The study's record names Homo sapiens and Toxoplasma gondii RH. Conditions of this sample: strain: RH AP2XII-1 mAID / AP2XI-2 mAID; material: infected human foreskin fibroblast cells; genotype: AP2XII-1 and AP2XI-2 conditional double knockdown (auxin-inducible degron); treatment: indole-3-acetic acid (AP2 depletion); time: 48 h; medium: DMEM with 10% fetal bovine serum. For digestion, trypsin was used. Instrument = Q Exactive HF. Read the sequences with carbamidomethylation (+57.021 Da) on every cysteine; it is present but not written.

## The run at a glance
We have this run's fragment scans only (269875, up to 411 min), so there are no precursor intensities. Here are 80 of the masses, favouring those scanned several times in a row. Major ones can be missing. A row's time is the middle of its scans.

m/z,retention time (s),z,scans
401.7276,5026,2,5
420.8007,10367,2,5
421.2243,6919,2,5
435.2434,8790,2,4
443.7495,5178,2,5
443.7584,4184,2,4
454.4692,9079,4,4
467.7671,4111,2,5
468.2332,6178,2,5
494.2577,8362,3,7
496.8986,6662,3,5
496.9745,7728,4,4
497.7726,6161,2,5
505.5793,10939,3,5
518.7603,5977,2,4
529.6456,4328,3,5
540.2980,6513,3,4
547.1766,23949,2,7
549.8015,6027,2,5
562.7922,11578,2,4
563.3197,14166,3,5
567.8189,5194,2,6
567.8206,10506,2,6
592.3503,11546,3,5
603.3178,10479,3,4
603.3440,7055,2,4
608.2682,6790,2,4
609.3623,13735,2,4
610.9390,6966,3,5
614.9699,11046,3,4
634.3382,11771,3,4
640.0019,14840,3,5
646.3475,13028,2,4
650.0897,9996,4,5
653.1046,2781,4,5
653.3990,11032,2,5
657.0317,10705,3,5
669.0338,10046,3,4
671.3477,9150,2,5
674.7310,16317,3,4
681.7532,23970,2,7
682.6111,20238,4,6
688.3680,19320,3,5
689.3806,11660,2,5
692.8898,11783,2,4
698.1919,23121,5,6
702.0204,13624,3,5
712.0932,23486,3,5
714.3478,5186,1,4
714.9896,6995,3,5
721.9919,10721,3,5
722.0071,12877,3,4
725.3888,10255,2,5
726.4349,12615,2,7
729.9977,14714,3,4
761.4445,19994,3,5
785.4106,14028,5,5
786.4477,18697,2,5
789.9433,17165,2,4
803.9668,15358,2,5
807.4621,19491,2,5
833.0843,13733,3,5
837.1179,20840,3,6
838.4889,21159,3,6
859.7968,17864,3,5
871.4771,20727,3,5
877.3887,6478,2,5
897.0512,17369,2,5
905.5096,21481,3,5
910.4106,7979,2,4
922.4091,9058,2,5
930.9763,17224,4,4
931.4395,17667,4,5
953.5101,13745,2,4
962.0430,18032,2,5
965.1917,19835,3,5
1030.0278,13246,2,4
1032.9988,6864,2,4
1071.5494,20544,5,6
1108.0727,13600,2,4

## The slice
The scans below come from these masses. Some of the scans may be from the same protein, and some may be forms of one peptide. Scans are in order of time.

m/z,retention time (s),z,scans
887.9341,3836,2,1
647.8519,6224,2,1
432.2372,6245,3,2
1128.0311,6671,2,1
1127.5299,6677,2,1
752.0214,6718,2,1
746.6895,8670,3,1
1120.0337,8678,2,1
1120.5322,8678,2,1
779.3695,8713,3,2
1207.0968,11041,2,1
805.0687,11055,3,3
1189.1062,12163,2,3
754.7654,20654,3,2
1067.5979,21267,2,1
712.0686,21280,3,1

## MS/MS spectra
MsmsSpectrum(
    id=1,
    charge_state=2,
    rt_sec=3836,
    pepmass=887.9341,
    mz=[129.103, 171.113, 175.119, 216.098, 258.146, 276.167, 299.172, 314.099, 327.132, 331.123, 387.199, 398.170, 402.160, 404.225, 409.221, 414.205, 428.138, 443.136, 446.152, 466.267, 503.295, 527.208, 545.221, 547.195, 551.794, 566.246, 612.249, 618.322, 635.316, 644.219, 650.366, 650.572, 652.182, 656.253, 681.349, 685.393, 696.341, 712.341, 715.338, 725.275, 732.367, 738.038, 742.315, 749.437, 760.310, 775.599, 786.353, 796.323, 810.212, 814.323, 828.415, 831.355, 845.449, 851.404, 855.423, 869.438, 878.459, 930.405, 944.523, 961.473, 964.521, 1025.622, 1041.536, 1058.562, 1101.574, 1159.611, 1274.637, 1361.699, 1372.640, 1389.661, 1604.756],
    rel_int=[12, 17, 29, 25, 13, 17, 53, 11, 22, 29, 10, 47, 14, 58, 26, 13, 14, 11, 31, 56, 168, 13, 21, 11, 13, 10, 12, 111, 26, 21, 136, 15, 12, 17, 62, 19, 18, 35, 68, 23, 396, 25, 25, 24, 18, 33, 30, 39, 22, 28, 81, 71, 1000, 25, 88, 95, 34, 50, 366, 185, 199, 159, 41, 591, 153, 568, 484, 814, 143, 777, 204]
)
Peak assignments: 845.449 y7; 1389.661 y12; 1058.562 y9; 1159.611 y10; 1274.637 y11; 732.367 y6; 944.523 y8; 1604.756 y14; 503.295 y4; 1372.640 y12-NH3; 618.322 y5; 831.355 b8; 715.338 y6-NH3; 404.225 y3; 1041.536 y9-NH3; 446.152 internal SQDD; 175.119 y1; 814.323 b8-NH3; 216.098 internal SQ; 276.167 y2; 171.113 b2; 402.160 internal ASQD; 258.146 b3; 387.199 y3-NH3
Top hit: VASQDDTNVLNDVQTR (99%)
Protein: RNA helicase (BN1205_037430, B9Q0C6, Toxoplasma gondii)

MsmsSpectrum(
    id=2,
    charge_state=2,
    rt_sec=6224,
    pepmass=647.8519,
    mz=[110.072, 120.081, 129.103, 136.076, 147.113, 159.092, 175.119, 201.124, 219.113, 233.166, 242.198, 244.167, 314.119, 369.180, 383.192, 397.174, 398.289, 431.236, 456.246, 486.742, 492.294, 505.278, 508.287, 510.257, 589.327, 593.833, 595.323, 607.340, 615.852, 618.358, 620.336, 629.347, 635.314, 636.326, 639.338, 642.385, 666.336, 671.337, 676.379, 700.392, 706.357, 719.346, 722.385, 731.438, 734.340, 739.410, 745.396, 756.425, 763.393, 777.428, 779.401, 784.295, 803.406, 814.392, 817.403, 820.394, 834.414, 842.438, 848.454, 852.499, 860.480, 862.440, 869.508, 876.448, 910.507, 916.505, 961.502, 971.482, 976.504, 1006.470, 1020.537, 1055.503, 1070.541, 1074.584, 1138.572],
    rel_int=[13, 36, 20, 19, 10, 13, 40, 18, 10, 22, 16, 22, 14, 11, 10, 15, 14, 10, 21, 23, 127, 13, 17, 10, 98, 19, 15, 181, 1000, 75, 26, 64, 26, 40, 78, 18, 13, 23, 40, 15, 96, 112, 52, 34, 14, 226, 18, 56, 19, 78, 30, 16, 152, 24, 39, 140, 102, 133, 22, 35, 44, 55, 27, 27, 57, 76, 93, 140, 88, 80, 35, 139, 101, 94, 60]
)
Peak assignments: 615.852 prec-CH4SO^2; 739.410 b7-CH4SO; 803.406 b7; 492.294 y4; 639.338 prec-NH3^2; 916.505 b8; 1138.572 y10; 175.119 y1; 120.081 imm. F; 852.499 b8-CH4SO; 779.401 y7; 242.198 a2
Top hit: RIM[+15.9949]VATDLFGR (90%)
Protein: RNA helicase (BN1205_037430, B9Q0C6, Toxoplasma gondii)
Looks chimeric with: M[+15.9949]YEANEIVHQATVEMR, charge 3, m/z 646.30; its peaks: 635.314 y5; 706.357 y6; 834.414 y7; 1070.541 y9

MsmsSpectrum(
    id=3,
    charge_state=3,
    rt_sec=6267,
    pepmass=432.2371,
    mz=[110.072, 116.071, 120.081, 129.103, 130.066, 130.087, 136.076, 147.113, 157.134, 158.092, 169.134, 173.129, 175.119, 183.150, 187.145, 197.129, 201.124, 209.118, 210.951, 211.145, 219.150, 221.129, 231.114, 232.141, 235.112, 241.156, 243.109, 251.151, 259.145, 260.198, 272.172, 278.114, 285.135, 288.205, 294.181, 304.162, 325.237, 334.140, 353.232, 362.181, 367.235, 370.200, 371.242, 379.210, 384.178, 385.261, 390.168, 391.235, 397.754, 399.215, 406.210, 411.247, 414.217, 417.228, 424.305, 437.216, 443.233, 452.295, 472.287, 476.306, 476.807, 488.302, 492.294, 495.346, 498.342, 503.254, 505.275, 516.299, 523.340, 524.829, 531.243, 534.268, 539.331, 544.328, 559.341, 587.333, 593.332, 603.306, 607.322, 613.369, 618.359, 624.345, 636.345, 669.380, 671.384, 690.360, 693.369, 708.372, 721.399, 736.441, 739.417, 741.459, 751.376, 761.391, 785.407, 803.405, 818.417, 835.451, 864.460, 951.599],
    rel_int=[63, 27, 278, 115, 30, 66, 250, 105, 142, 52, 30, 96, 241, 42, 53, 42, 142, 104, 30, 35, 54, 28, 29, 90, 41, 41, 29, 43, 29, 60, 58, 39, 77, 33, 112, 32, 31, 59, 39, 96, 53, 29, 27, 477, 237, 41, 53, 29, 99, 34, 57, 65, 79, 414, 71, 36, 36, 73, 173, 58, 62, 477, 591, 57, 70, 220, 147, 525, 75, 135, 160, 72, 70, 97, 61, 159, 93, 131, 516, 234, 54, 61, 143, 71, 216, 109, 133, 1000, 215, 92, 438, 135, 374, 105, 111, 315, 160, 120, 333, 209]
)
The same neutral mass as scan 2, in a different charge state. Recurring here: that scan's b7, y1 and y4.
Peak assignments: 708.372 y6; 492.294 y4; 516.299 b4; 607.322 y5; 488.302 a4; 379.210 y3; 739.417 b7-CH4SO; 417.228 b3; 803.405 b7; 120.081 imm. F; 175.119 y1; 587.333 b5; 785.407 b7-H2O; 690.360 y6-H2O; 761.391 y7-H2O; 209.118 b3^2; 362.181 y3-NH3; 232.141 y2; 523.340 b5-CH4SO; 559.341 a5; 158.092 y1-NH3; 353.232 b3-CH4SO; 399.215 b3-H2O; 304.162 y5^2
Top hit: RIM[+15.9949]VATDLFGR (99%)
Protein: RNA helicase (BN1205_037430, B9Q0C6, Toxoplasma gondii)
Looks chimeric with: M[+15.9949]TPPIKDLLPR, charge 3, m/z 432.92; its peaks: 272.172 y2; 498.342 y4; 613.369 y5; 741.459 y6; 951.599 y8

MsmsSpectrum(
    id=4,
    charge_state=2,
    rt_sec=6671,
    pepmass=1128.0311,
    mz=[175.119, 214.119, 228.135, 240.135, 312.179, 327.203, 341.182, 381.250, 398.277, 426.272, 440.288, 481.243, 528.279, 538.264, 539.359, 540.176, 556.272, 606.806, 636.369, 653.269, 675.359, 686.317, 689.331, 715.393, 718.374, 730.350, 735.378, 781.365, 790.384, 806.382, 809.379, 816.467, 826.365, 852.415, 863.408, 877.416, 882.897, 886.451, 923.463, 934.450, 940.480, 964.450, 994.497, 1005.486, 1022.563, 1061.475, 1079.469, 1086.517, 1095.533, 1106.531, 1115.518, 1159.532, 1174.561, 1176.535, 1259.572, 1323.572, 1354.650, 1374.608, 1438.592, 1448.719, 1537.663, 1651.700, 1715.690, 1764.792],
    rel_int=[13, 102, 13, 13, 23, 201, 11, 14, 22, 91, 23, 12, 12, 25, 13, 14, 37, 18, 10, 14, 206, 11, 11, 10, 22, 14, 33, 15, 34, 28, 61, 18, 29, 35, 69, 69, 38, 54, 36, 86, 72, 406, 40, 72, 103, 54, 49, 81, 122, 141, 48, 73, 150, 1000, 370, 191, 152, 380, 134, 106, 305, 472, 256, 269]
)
Peak assignments: 1176.535 y10; 1651.700 y14-CH4SO; 964.450 y8; 1259.572 y11-CH4SO; 1537.663 y13-CH4SO; 1764.792 y15-CH4SO; 1715.690 y14; 675.359 y5; 327.203 b3; 1323.572 y11; 1438.592 y12; 1095.533 prec-CH4SO^2; 214.119 b2; 426.272 b4; 877.416 y7; 1061.475 y9-H2O; 1079.469 y9; 790.384 y6; 440.288 internal NIVI; 312.179 y2; 398.277 a4; 816.467 b7; 540.176 internal NYDM[+15.9949]; 539.359 b5; 175.119 y1; 228.135 internal NI; 636.369 b6-NH3
Top hit: VNIVINYDM[+15.9949]PDSSDSYLHR selected as M+1 (99%)
Protein: RNA helicase (BN1205_037430, B9Q0C6, Toxoplasma gondii)

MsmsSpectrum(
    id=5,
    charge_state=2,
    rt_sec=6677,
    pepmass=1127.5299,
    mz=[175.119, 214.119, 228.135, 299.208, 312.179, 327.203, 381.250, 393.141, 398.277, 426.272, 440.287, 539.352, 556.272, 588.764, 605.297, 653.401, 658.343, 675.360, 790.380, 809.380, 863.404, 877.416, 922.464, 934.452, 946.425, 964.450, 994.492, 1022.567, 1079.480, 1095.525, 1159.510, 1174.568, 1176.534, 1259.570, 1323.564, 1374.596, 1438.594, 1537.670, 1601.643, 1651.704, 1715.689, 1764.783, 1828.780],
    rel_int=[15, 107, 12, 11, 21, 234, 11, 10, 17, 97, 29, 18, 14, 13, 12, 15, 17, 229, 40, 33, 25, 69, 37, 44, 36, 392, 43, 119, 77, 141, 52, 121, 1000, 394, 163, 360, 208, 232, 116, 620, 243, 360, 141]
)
Peak assignments: 1176.534 y10; 1651.704 y14-CH4SO; 1259.570 y11-CH4SO; 964.450 y8; 1764.783 y15-CH4SO; 1374.596 y12-CH4SO; 1715.689 y14; 327.203 b3; 675.360 y5; 1438.594 y12; 1323.564 y11; 1828.780 y15; 1095.525 prec-CH4SO^2; 1601.643 y13; 214.119 b2; 426.272 b4; 1079.480 y9; 877.416 y7; 1159.510 y10-NH3; 790.380 y6; 440.287 internal NIVI; 312.179 y2; 539.352 b5; 398.277 a4; 653.401 b6; 175.119 y1; 588.764 y10^2; 228.135 internal NI; 299.208 a3; 393.141 internal NYD
Top hit: VNIVINYDM[+15.9949]PDSSDSYLHR (99%)
Protein: RNA helicase (BN1205_037430, B9Q0C6, Toxoplasma gondii)

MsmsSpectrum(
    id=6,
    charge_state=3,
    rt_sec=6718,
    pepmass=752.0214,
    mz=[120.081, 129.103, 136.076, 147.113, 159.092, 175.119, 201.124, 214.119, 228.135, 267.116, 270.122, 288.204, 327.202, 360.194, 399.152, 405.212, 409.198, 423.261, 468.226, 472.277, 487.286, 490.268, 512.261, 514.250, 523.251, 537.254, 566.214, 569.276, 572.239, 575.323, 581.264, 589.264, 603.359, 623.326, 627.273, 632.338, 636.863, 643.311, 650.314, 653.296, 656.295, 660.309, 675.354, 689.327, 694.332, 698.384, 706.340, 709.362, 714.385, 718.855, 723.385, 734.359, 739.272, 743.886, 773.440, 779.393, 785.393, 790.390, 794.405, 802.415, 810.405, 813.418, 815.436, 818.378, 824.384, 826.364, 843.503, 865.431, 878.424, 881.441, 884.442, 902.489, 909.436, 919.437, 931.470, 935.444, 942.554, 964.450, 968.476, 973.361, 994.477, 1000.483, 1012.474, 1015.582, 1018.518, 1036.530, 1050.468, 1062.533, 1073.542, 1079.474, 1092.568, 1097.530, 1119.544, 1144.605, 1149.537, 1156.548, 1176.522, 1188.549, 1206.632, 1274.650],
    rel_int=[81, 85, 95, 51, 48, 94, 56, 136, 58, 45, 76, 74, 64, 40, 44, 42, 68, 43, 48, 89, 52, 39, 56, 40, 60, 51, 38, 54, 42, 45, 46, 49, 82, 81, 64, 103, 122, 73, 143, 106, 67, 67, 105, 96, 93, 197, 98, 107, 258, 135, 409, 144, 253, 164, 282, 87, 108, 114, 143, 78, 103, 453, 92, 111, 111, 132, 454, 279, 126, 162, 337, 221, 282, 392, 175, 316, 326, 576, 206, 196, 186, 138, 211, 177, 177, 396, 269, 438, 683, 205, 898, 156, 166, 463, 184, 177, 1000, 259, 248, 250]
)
The same neutral mass as scan 5, at another charge. The peaks in common include scan 5's b2, b3, y1, y5, y6, y8, y9 and y10.
Peak assignments: 1176.522 y10; 964.450 y8; 1012.474 y17-NH3^2; 1079.474 y9; 931.470 b8; 214.119 b2; 790.390 y6; 675.354 y5; 136.076 imm. Y; 175.119 y1; 327.202 b3
Top hit: VNIVINYDM[+15.9949]PDSSDSYLHR (99%)
Protein: RNA helicase (BN1205_037430, B9Q0C6, Toxoplasma gondii)

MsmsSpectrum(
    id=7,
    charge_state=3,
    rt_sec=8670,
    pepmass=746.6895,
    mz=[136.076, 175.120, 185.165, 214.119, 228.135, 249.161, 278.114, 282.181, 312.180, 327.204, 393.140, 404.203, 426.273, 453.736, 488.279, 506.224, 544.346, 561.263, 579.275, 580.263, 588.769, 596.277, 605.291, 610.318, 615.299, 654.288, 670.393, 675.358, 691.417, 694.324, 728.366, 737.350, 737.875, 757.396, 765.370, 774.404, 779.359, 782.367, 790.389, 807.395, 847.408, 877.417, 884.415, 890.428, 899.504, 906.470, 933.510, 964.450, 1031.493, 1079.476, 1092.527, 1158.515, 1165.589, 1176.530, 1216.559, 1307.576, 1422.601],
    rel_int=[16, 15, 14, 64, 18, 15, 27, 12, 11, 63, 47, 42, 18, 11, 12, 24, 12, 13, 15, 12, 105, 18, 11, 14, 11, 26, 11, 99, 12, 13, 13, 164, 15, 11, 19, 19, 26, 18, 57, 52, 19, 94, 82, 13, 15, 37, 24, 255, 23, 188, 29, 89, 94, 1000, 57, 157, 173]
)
Against scan 6, this peptide measures about 16.00 Da lighter. The peaks in common include that scan's b2, b3, y1, y5, y6, y8, y9 and y10.
Peak assignments: 1176.530 y10; 964.450 y8; 1079.476 y9; 1422.601 y12; 1307.576 y11; 588.769 y10^2; 675.358 y5; 877.417 y7; 1158.515 y10-H2O; 214.119 b2; 327.204 b3; 790.389 y6; 393.140 internal NYD; 278.114 internal NY; 654.288 y11^2; 506.224 internal INYD; 228.135 internal NI; 426.273 b4; 136.076 imm. Y; 175.120 y1; 312.180 y2
Top hit: VNIVINYDMPDSSDSYLHR (99%)
Protein: RNA helicase (BN1205_037430, B9Q0C6, Toxoplasma gondii)

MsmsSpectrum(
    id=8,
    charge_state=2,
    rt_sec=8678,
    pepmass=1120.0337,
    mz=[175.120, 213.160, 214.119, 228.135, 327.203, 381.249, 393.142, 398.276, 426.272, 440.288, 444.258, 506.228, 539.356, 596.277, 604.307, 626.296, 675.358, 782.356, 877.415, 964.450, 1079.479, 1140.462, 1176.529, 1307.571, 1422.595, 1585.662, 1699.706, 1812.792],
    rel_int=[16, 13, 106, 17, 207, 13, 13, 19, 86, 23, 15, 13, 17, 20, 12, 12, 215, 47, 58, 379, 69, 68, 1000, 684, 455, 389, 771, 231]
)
Peak assignments: 1176.529 y10; 1699.706 y14; 1307.571 y11; 1422.595 y12; 1585.662 y13; 964.450 y8; 1812.792 y15; 675.358 y5; 327.203 b3; 214.119 b2; 426.272 b4; 1079.479 y9; 877.415 y7; 440.288 internal NIVI; 398.276 a4; 539.356 b5; 228.135 internal NI; 175.120 y1; 506.228 internal INYD; 393.142 internal NYD; 213.160 internal IV
Top hit: VNIVINYDMPDSSDSYLHR selected as M+1 (99%)
Protein: RNA helicase (BN1205_037430, B9Q0C6, Toxoplasma gondii)

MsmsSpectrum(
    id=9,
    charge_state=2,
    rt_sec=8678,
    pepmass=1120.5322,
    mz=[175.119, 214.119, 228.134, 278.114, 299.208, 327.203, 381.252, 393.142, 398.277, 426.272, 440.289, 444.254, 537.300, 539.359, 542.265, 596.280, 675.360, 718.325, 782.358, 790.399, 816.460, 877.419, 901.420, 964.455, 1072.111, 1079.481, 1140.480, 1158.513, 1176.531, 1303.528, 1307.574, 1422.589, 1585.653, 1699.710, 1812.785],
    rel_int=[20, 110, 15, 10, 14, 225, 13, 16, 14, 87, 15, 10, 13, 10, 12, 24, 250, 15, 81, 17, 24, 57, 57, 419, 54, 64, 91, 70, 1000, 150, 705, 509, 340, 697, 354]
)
Peak assignments: 1176.531 y10; 1307.574 y11; 1699.710 y14; 1422.589 y12; 964.455 y8; 1812.785 y15; 1585.653 y13; 675.360 y5; 327.203 b3; 214.119 b2; 426.272 b4; 1158.513 y10-H2O; 1079.481 y9; 877.419 y7; 816.460 b7; 175.119 y1; 393.142 internal NYD; 228.134 internal NI; 440.289 internal NIVI; 299.208 a3; 398.277 a4; 539.359 b5; 278.114 internal NY
Top hit: VNIVINYDMPDSSDSYLHR selected as M+2 (99%)
Protein: RNA helicase (BN1205_037430, B9Q0C6, Toxoplasma gondii)

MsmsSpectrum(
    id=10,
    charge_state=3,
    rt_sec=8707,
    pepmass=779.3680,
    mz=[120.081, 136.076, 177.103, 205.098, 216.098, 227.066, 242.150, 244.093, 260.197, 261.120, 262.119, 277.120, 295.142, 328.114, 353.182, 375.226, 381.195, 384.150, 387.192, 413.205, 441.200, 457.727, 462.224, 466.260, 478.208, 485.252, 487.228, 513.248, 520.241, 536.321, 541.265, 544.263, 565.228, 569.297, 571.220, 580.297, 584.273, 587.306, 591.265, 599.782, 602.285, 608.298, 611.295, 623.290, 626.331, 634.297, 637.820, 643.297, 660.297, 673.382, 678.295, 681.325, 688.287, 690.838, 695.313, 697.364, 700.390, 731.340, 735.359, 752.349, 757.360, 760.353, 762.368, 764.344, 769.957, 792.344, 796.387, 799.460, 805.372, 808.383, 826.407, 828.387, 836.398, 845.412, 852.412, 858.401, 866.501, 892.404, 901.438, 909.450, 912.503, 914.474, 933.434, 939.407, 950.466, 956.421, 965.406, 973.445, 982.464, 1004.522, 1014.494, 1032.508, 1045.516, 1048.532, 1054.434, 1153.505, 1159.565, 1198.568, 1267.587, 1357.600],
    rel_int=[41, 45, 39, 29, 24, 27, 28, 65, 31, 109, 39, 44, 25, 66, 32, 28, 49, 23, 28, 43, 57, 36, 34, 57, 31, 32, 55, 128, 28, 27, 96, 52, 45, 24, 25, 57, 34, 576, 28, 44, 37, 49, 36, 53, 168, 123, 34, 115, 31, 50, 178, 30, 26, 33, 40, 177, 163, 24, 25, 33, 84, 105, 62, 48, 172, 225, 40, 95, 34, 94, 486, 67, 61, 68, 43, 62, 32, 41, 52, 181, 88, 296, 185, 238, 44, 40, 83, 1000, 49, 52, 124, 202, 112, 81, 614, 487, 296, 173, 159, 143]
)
Peak assignments: 973.445 b8; 826.407 b7; 909.450 b8-CH4SO; 697.364 b6; 1198.568 b10; 626.331 b5; 1267.587 b11-H2O; 513.248 b4; 634.297 b11-H2O^2; 643.297 b11^2; 261.120 y2; 541.265 internal PQSID; 808.383 b7-H2O; 757.360 b13^2; 244.093 y2-NH3; 836.398 b15^2; 487.228 b8^2; 136.076 imm. Y; 599.782 b10^2; 277.120 b2; 120.081 imm. F; 805.372 y7-H2O; 752.349 y6; 690.838 b12-H2O^2; 485.252 a4; 520.241 y4-NH3; 591.265 b10-NH3^2
Top hit: FEVHIAEM[+15.9949]PQSIDASQYINQ (99%)
Protein: RNA helicase (BN1205_037430, B9Q0C6, Toxoplasma gondii)

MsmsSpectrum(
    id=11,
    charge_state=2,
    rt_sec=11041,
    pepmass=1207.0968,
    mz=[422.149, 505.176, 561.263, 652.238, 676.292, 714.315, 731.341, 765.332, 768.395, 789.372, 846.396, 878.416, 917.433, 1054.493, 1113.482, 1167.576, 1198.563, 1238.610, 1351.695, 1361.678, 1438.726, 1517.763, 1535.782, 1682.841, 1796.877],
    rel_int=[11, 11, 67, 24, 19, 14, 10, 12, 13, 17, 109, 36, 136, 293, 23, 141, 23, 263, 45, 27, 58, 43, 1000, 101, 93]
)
Peak assignments: 1535.782 y14; 1054.493 y9; 1238.610 y11; 1167.576 y10; 917.433 y8; 846.396 y7; 1682.841 y15; 1796.877 y16; 561.263 y4; 1438.726 y13; 1351.695 y12; 1517.763 y14-H2O; 878.416 b7; 676.292 y5; 789.372 y6; 714.315 b6-NH3; 768.395 y14^2; 422.149 internal CNF; 731.341 b6
Top hit: LLTECNFPSIAIHAGLDQEER (99%)
Protein: RNA helicase (BN1205_037430, B9Q0C6, Toxoplasma gondii)

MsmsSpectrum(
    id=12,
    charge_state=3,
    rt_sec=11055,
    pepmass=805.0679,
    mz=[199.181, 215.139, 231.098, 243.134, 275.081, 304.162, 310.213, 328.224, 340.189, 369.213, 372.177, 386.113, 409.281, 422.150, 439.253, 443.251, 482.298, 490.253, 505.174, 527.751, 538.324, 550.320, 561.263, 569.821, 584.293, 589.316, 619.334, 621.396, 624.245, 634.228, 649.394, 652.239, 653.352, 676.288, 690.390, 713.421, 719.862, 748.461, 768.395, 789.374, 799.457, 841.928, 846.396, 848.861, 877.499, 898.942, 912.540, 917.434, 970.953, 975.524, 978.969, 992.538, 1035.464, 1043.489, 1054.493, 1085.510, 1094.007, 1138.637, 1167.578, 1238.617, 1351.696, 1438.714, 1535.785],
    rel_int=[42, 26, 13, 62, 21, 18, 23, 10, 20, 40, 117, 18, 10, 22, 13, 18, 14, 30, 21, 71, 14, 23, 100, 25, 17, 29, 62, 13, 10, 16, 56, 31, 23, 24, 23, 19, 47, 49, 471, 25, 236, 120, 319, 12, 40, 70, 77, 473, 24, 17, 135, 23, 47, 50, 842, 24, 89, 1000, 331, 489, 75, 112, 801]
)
The same neutral mass as scan 11, in a different charge state and at about the same time. The peaks in common include that scan's y7, y8, y9, y10, y11, y12, y14 and y14^2.
Peak assignments: 1054.493 y9; 1535.785 y14; 1238.617 y11; 917.434 y8; 768.395 y14^2; 1167.578 y10; 846.396 y7; 978.969 y17^2; 841.928 y15^2; 561.263 y4; 1094.007 y19^2; 1351.696 y12; 527.751 y9^2; 898.942 y16^2; 1043.489 y18^2; 719.862 y13^2; 199.181 a2; 369.213 internal PSIA; 215.139 internal LT; 789.374 y6; 676.288 y5; 310.213 b3-H2O; 422.150 internal CNF; 505.174 internal TECN; 275.081 internal CN; 304.162 y2; 584.293 y10^2; 482.298 internal PSIAI; 439.253 b4-H2O; 231.098 internal TE; 328.224 b3
Top hit: LLTECNFPSIAIHAGLDQEER (99%)
Protein: RNA helicase (BN1205_037430, B9Q0C6, Toxoplasma gondii)
Looks chimeric with: IEEVPELPLVVEDK, charge 2, m/z 804.94; its peaks: 243.134 b2; 372.177 b3; 490.253 y4; 589.316 y5; 799.457 y7; 912.540 y8; 1138.637 y10

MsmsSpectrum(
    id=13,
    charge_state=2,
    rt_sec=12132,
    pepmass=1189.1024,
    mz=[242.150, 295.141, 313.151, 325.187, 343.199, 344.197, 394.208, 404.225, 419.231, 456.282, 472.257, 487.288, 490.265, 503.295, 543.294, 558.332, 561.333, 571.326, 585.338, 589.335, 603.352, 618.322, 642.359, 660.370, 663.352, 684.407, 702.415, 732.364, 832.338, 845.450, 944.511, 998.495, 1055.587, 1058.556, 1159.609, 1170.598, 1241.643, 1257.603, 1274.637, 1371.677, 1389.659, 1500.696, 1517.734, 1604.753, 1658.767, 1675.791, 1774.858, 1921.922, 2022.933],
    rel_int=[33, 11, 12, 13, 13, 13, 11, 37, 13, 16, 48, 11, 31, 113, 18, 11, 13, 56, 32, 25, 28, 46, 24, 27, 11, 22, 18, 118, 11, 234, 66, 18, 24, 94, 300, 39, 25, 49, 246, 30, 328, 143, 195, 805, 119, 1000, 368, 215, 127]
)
Compared with scan 1, this peptide measures about 602.34 Da heavier. Shared peaks include that scan's y6, y7, y8, y9, y10, y11, y12 and y14.
Peak assignments: 1675.791 y15; 1604.753 y14; 1774.858 y16; 1389.659 y12; 1159.609 y10; 1274.637 y11; 845.450 y7; 1921.922 y17; 1517.734 y13; 1500.696 y13-NH3; 1658.767 y15-NH3; 732.364 y6; 503.295 y4; 1058.556 y9; 944.511 y8; 1257.603 y11-NH3; 618.322 y5; 404.225 y3; 242.150 b3; 585.338 b6-H2O; 603.352 b6; 684.407 b7-H2O; 702.415 b7; 456.282 b5; 419.231 internal TFVA
Top hit: GLAITFVASQDDTNVLNDVQTR (90%); GLATIFVASQDDTNVLNDVQTR (10%)
The peaks leave doubt about the order of one residue pair.
Protein: RNA helicase (BN1205_037430, B9Q0C6, Toxoplasma gondii)

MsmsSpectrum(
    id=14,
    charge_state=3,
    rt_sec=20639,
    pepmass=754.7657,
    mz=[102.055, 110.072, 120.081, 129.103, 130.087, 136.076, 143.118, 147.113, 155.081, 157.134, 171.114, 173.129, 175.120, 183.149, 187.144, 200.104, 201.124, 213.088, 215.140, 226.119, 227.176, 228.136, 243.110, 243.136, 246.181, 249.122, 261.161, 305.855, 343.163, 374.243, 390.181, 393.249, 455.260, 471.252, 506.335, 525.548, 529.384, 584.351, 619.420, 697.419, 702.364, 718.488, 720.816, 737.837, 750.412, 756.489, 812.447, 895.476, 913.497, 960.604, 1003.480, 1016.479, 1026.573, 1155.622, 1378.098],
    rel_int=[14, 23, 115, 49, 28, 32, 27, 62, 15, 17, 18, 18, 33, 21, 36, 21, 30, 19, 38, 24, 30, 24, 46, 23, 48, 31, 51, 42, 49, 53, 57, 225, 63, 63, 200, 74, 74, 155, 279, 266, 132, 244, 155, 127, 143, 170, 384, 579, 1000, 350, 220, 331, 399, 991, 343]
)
Peak assignments: 913.497 b8; 1155.622 b10; 895.476 b8-H2O; 1026.573 b9; 812.447 b7; 960.604 y8; 619.420 y5; 697.419 b6; 718.488 y6; 393.249 y3; 506.335 y4; 584.351 b5; 120.081 imm. F; 471.252 b4; 455.260 internal NQVI; 147.113 y1; 374.243 internal IIF; 261.161 internal IF; 129.103 y1-H2O; 343.163 internal LND; 246.181 y2; 243.110 internal NQ; 215.140 internal TL; 187.144 internal TL-CO; 227.176 internal LL; 130.087 y1-NH3; 228.136 internal LN; 243.136 internal LE; 102.055 imm. E
Top hit: KLNDLLDTLEFNQVIIFVK (99%)
Protein: RNA helicase (BN1205_037430, B9Q0C6, Toxoplasma gondii)

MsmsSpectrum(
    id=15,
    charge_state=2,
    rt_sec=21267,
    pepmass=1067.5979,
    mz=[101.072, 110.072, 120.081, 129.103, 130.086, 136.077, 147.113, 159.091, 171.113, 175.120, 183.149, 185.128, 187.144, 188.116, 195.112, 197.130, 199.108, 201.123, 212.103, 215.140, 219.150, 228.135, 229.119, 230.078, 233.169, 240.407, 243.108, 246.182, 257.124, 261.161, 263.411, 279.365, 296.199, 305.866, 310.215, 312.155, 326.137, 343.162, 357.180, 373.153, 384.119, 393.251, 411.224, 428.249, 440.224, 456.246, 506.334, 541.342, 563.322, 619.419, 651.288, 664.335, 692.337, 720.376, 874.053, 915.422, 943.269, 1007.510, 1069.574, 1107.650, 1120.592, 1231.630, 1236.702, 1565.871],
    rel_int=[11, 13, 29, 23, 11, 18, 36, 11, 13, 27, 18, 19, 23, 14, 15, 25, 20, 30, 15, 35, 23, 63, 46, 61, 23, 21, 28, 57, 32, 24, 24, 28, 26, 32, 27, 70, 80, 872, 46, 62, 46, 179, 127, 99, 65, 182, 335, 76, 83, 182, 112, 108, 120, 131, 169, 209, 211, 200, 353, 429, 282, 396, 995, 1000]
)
Against scan 14, this peptide measures about 128.09 Da lighter. Recurring here: scan 14's y1, y2, y3, y4 and y5. Moved by the same mass: scan 14's b4 to 343.162 (b3 here), b5 to 456.246 (b4 here).
Peak assignments: 1565.871 y13; 1236.702 y10; 343.162 b3; 1107.650 y9; 506.334 y4; 619.419 y5; 456.246 b4; 393.251 y3; 428.249 a4; 326.137 b3-NH3; 228.135 b2; 230.078 internal ND; 246.182 y2; 229.119 internal DL; 147.113 y1; 215.140 internal TL; 201.123 internal DL-CO; 120.081 imm. F; 243.108 internal NQ; 197.130 internal TL-H2O; 261.161 internal IF; 129.103 y1-H2O; 187.144 internal TL-CO; 130.086 y1-NH3; 101.072 imm. Q
Top hit: LNDLLDTLEFNQVIIFVK (99%)
Protein: RNA helicase (BN1205_037430, B9Q0C6, Toxoplasma gondii)

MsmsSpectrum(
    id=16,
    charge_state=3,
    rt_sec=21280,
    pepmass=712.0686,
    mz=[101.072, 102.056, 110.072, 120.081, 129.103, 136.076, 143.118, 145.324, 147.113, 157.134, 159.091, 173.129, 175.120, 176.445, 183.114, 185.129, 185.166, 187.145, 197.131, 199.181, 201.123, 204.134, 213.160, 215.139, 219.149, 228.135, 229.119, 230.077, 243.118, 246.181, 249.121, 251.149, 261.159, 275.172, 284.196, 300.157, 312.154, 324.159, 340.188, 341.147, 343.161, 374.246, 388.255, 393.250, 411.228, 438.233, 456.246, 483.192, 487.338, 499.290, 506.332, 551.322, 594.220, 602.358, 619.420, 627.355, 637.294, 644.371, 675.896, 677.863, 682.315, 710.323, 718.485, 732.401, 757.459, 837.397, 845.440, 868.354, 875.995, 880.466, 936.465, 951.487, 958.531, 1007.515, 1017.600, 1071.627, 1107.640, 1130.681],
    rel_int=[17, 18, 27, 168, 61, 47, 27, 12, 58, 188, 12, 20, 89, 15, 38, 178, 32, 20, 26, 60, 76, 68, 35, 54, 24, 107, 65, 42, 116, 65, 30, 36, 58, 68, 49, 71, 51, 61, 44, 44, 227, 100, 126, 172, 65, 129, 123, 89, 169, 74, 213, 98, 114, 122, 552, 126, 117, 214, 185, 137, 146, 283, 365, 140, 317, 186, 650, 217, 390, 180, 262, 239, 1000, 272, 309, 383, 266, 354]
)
The same neutral mass as scan 15, at another charge and at about the same time. The peaks in common include that scan's b3, b4, y1, y2, y3, y4, y5 and y9.
Peak assignments: 619.420 y5; 718.485 y6; 1107.640 y9; 343.161 b3; 506.332 y4; 880.466 b8-H2O; 393.250 y3; 120.081 imm. F; 438.233 b4-H2O; 456.246 b4; 228.135 b2; 374.246 internal IIF; 551.322 b5-H2O; 246.181 y2; 129.103 y1-H2O; 147.113 y1; 197.131 y3^2; 102.056 imm. E; 101.072 imm. Q
Top hit: LNDLLDTLEFNQVIIFVK (99%)
Protein: RNA helicase (BN1205_037430, B9Q0C6, Toxoplasma gondii)

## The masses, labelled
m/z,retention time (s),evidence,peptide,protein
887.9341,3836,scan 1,VASQDDTNVLNDVQTR,RNA helicase (B9Q0C6)
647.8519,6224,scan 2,RIM[+15.9949]VATDLFGR,RNA helicase (B9Q0C6)
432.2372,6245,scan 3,RIM[+15.9949]VATDLFGR,RNA helicase (B9Q0C6)
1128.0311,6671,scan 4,VNIVINYDM[+15.9949]PDSSDSYLHR selected as M+1,RNA helicase (B9Q0C6)
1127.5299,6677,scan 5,VNIVINYDM[+15.9949]PDSSDSYLHR,RNA helicase (B9Q0C6)
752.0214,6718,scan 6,VNIVINYDM[+15.9949]PDSSDSYLHR,RNA helicase (B9Q0C6)
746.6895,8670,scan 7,VNIVINYDMPDSSDSYLHR,RNA helicase (B9Q0C6)
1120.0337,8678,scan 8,VNIVINYDMPDSSDSYLHR selected as M+1,RNA helicase (B9Q0C6)
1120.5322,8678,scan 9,VNIVINYDMPDSSDSYLHR selected as M+2,RNA helicase (B9Q0C6)
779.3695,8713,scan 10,FEVHIAEM[+15.9949]PQSIDASQYINQ,RNA helicase (B9Q0C6)
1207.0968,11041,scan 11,LLTECNFPSIAIHAGLDQEER,RNA helicase (B9Q0C6)
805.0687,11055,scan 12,LLTECNFPSIAIHAGLDQEER,RNA helicase (B9Q0C6)
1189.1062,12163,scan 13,GLAITFVASQDDTNVLNDVQTR,RNA helicase (B9Q0C6)
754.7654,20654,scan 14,KLNDLLDTLEFNQVIIFVK,RNA helicase (B9Q0C6)
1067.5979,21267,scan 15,LNDLLDTLEFNQVIIFVK,RNA helicase (B9Q0C6)
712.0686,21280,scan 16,LNDLLDTLEFNQVIIFVK,RNA helicase (B9Q0C6)

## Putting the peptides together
- Scans 1, 2, 3, 4, 5, 6, 7, 8, 9, 10, 11, 12, 13, 14, 15 and 16: 8 peptides of RNA helicase (BN1205_037430, B9Q0C6, Toxoplasma gondii). These scans cover residues 285-303, 314-334, 347-357, 364-382 and 393-434 of its 434 residues.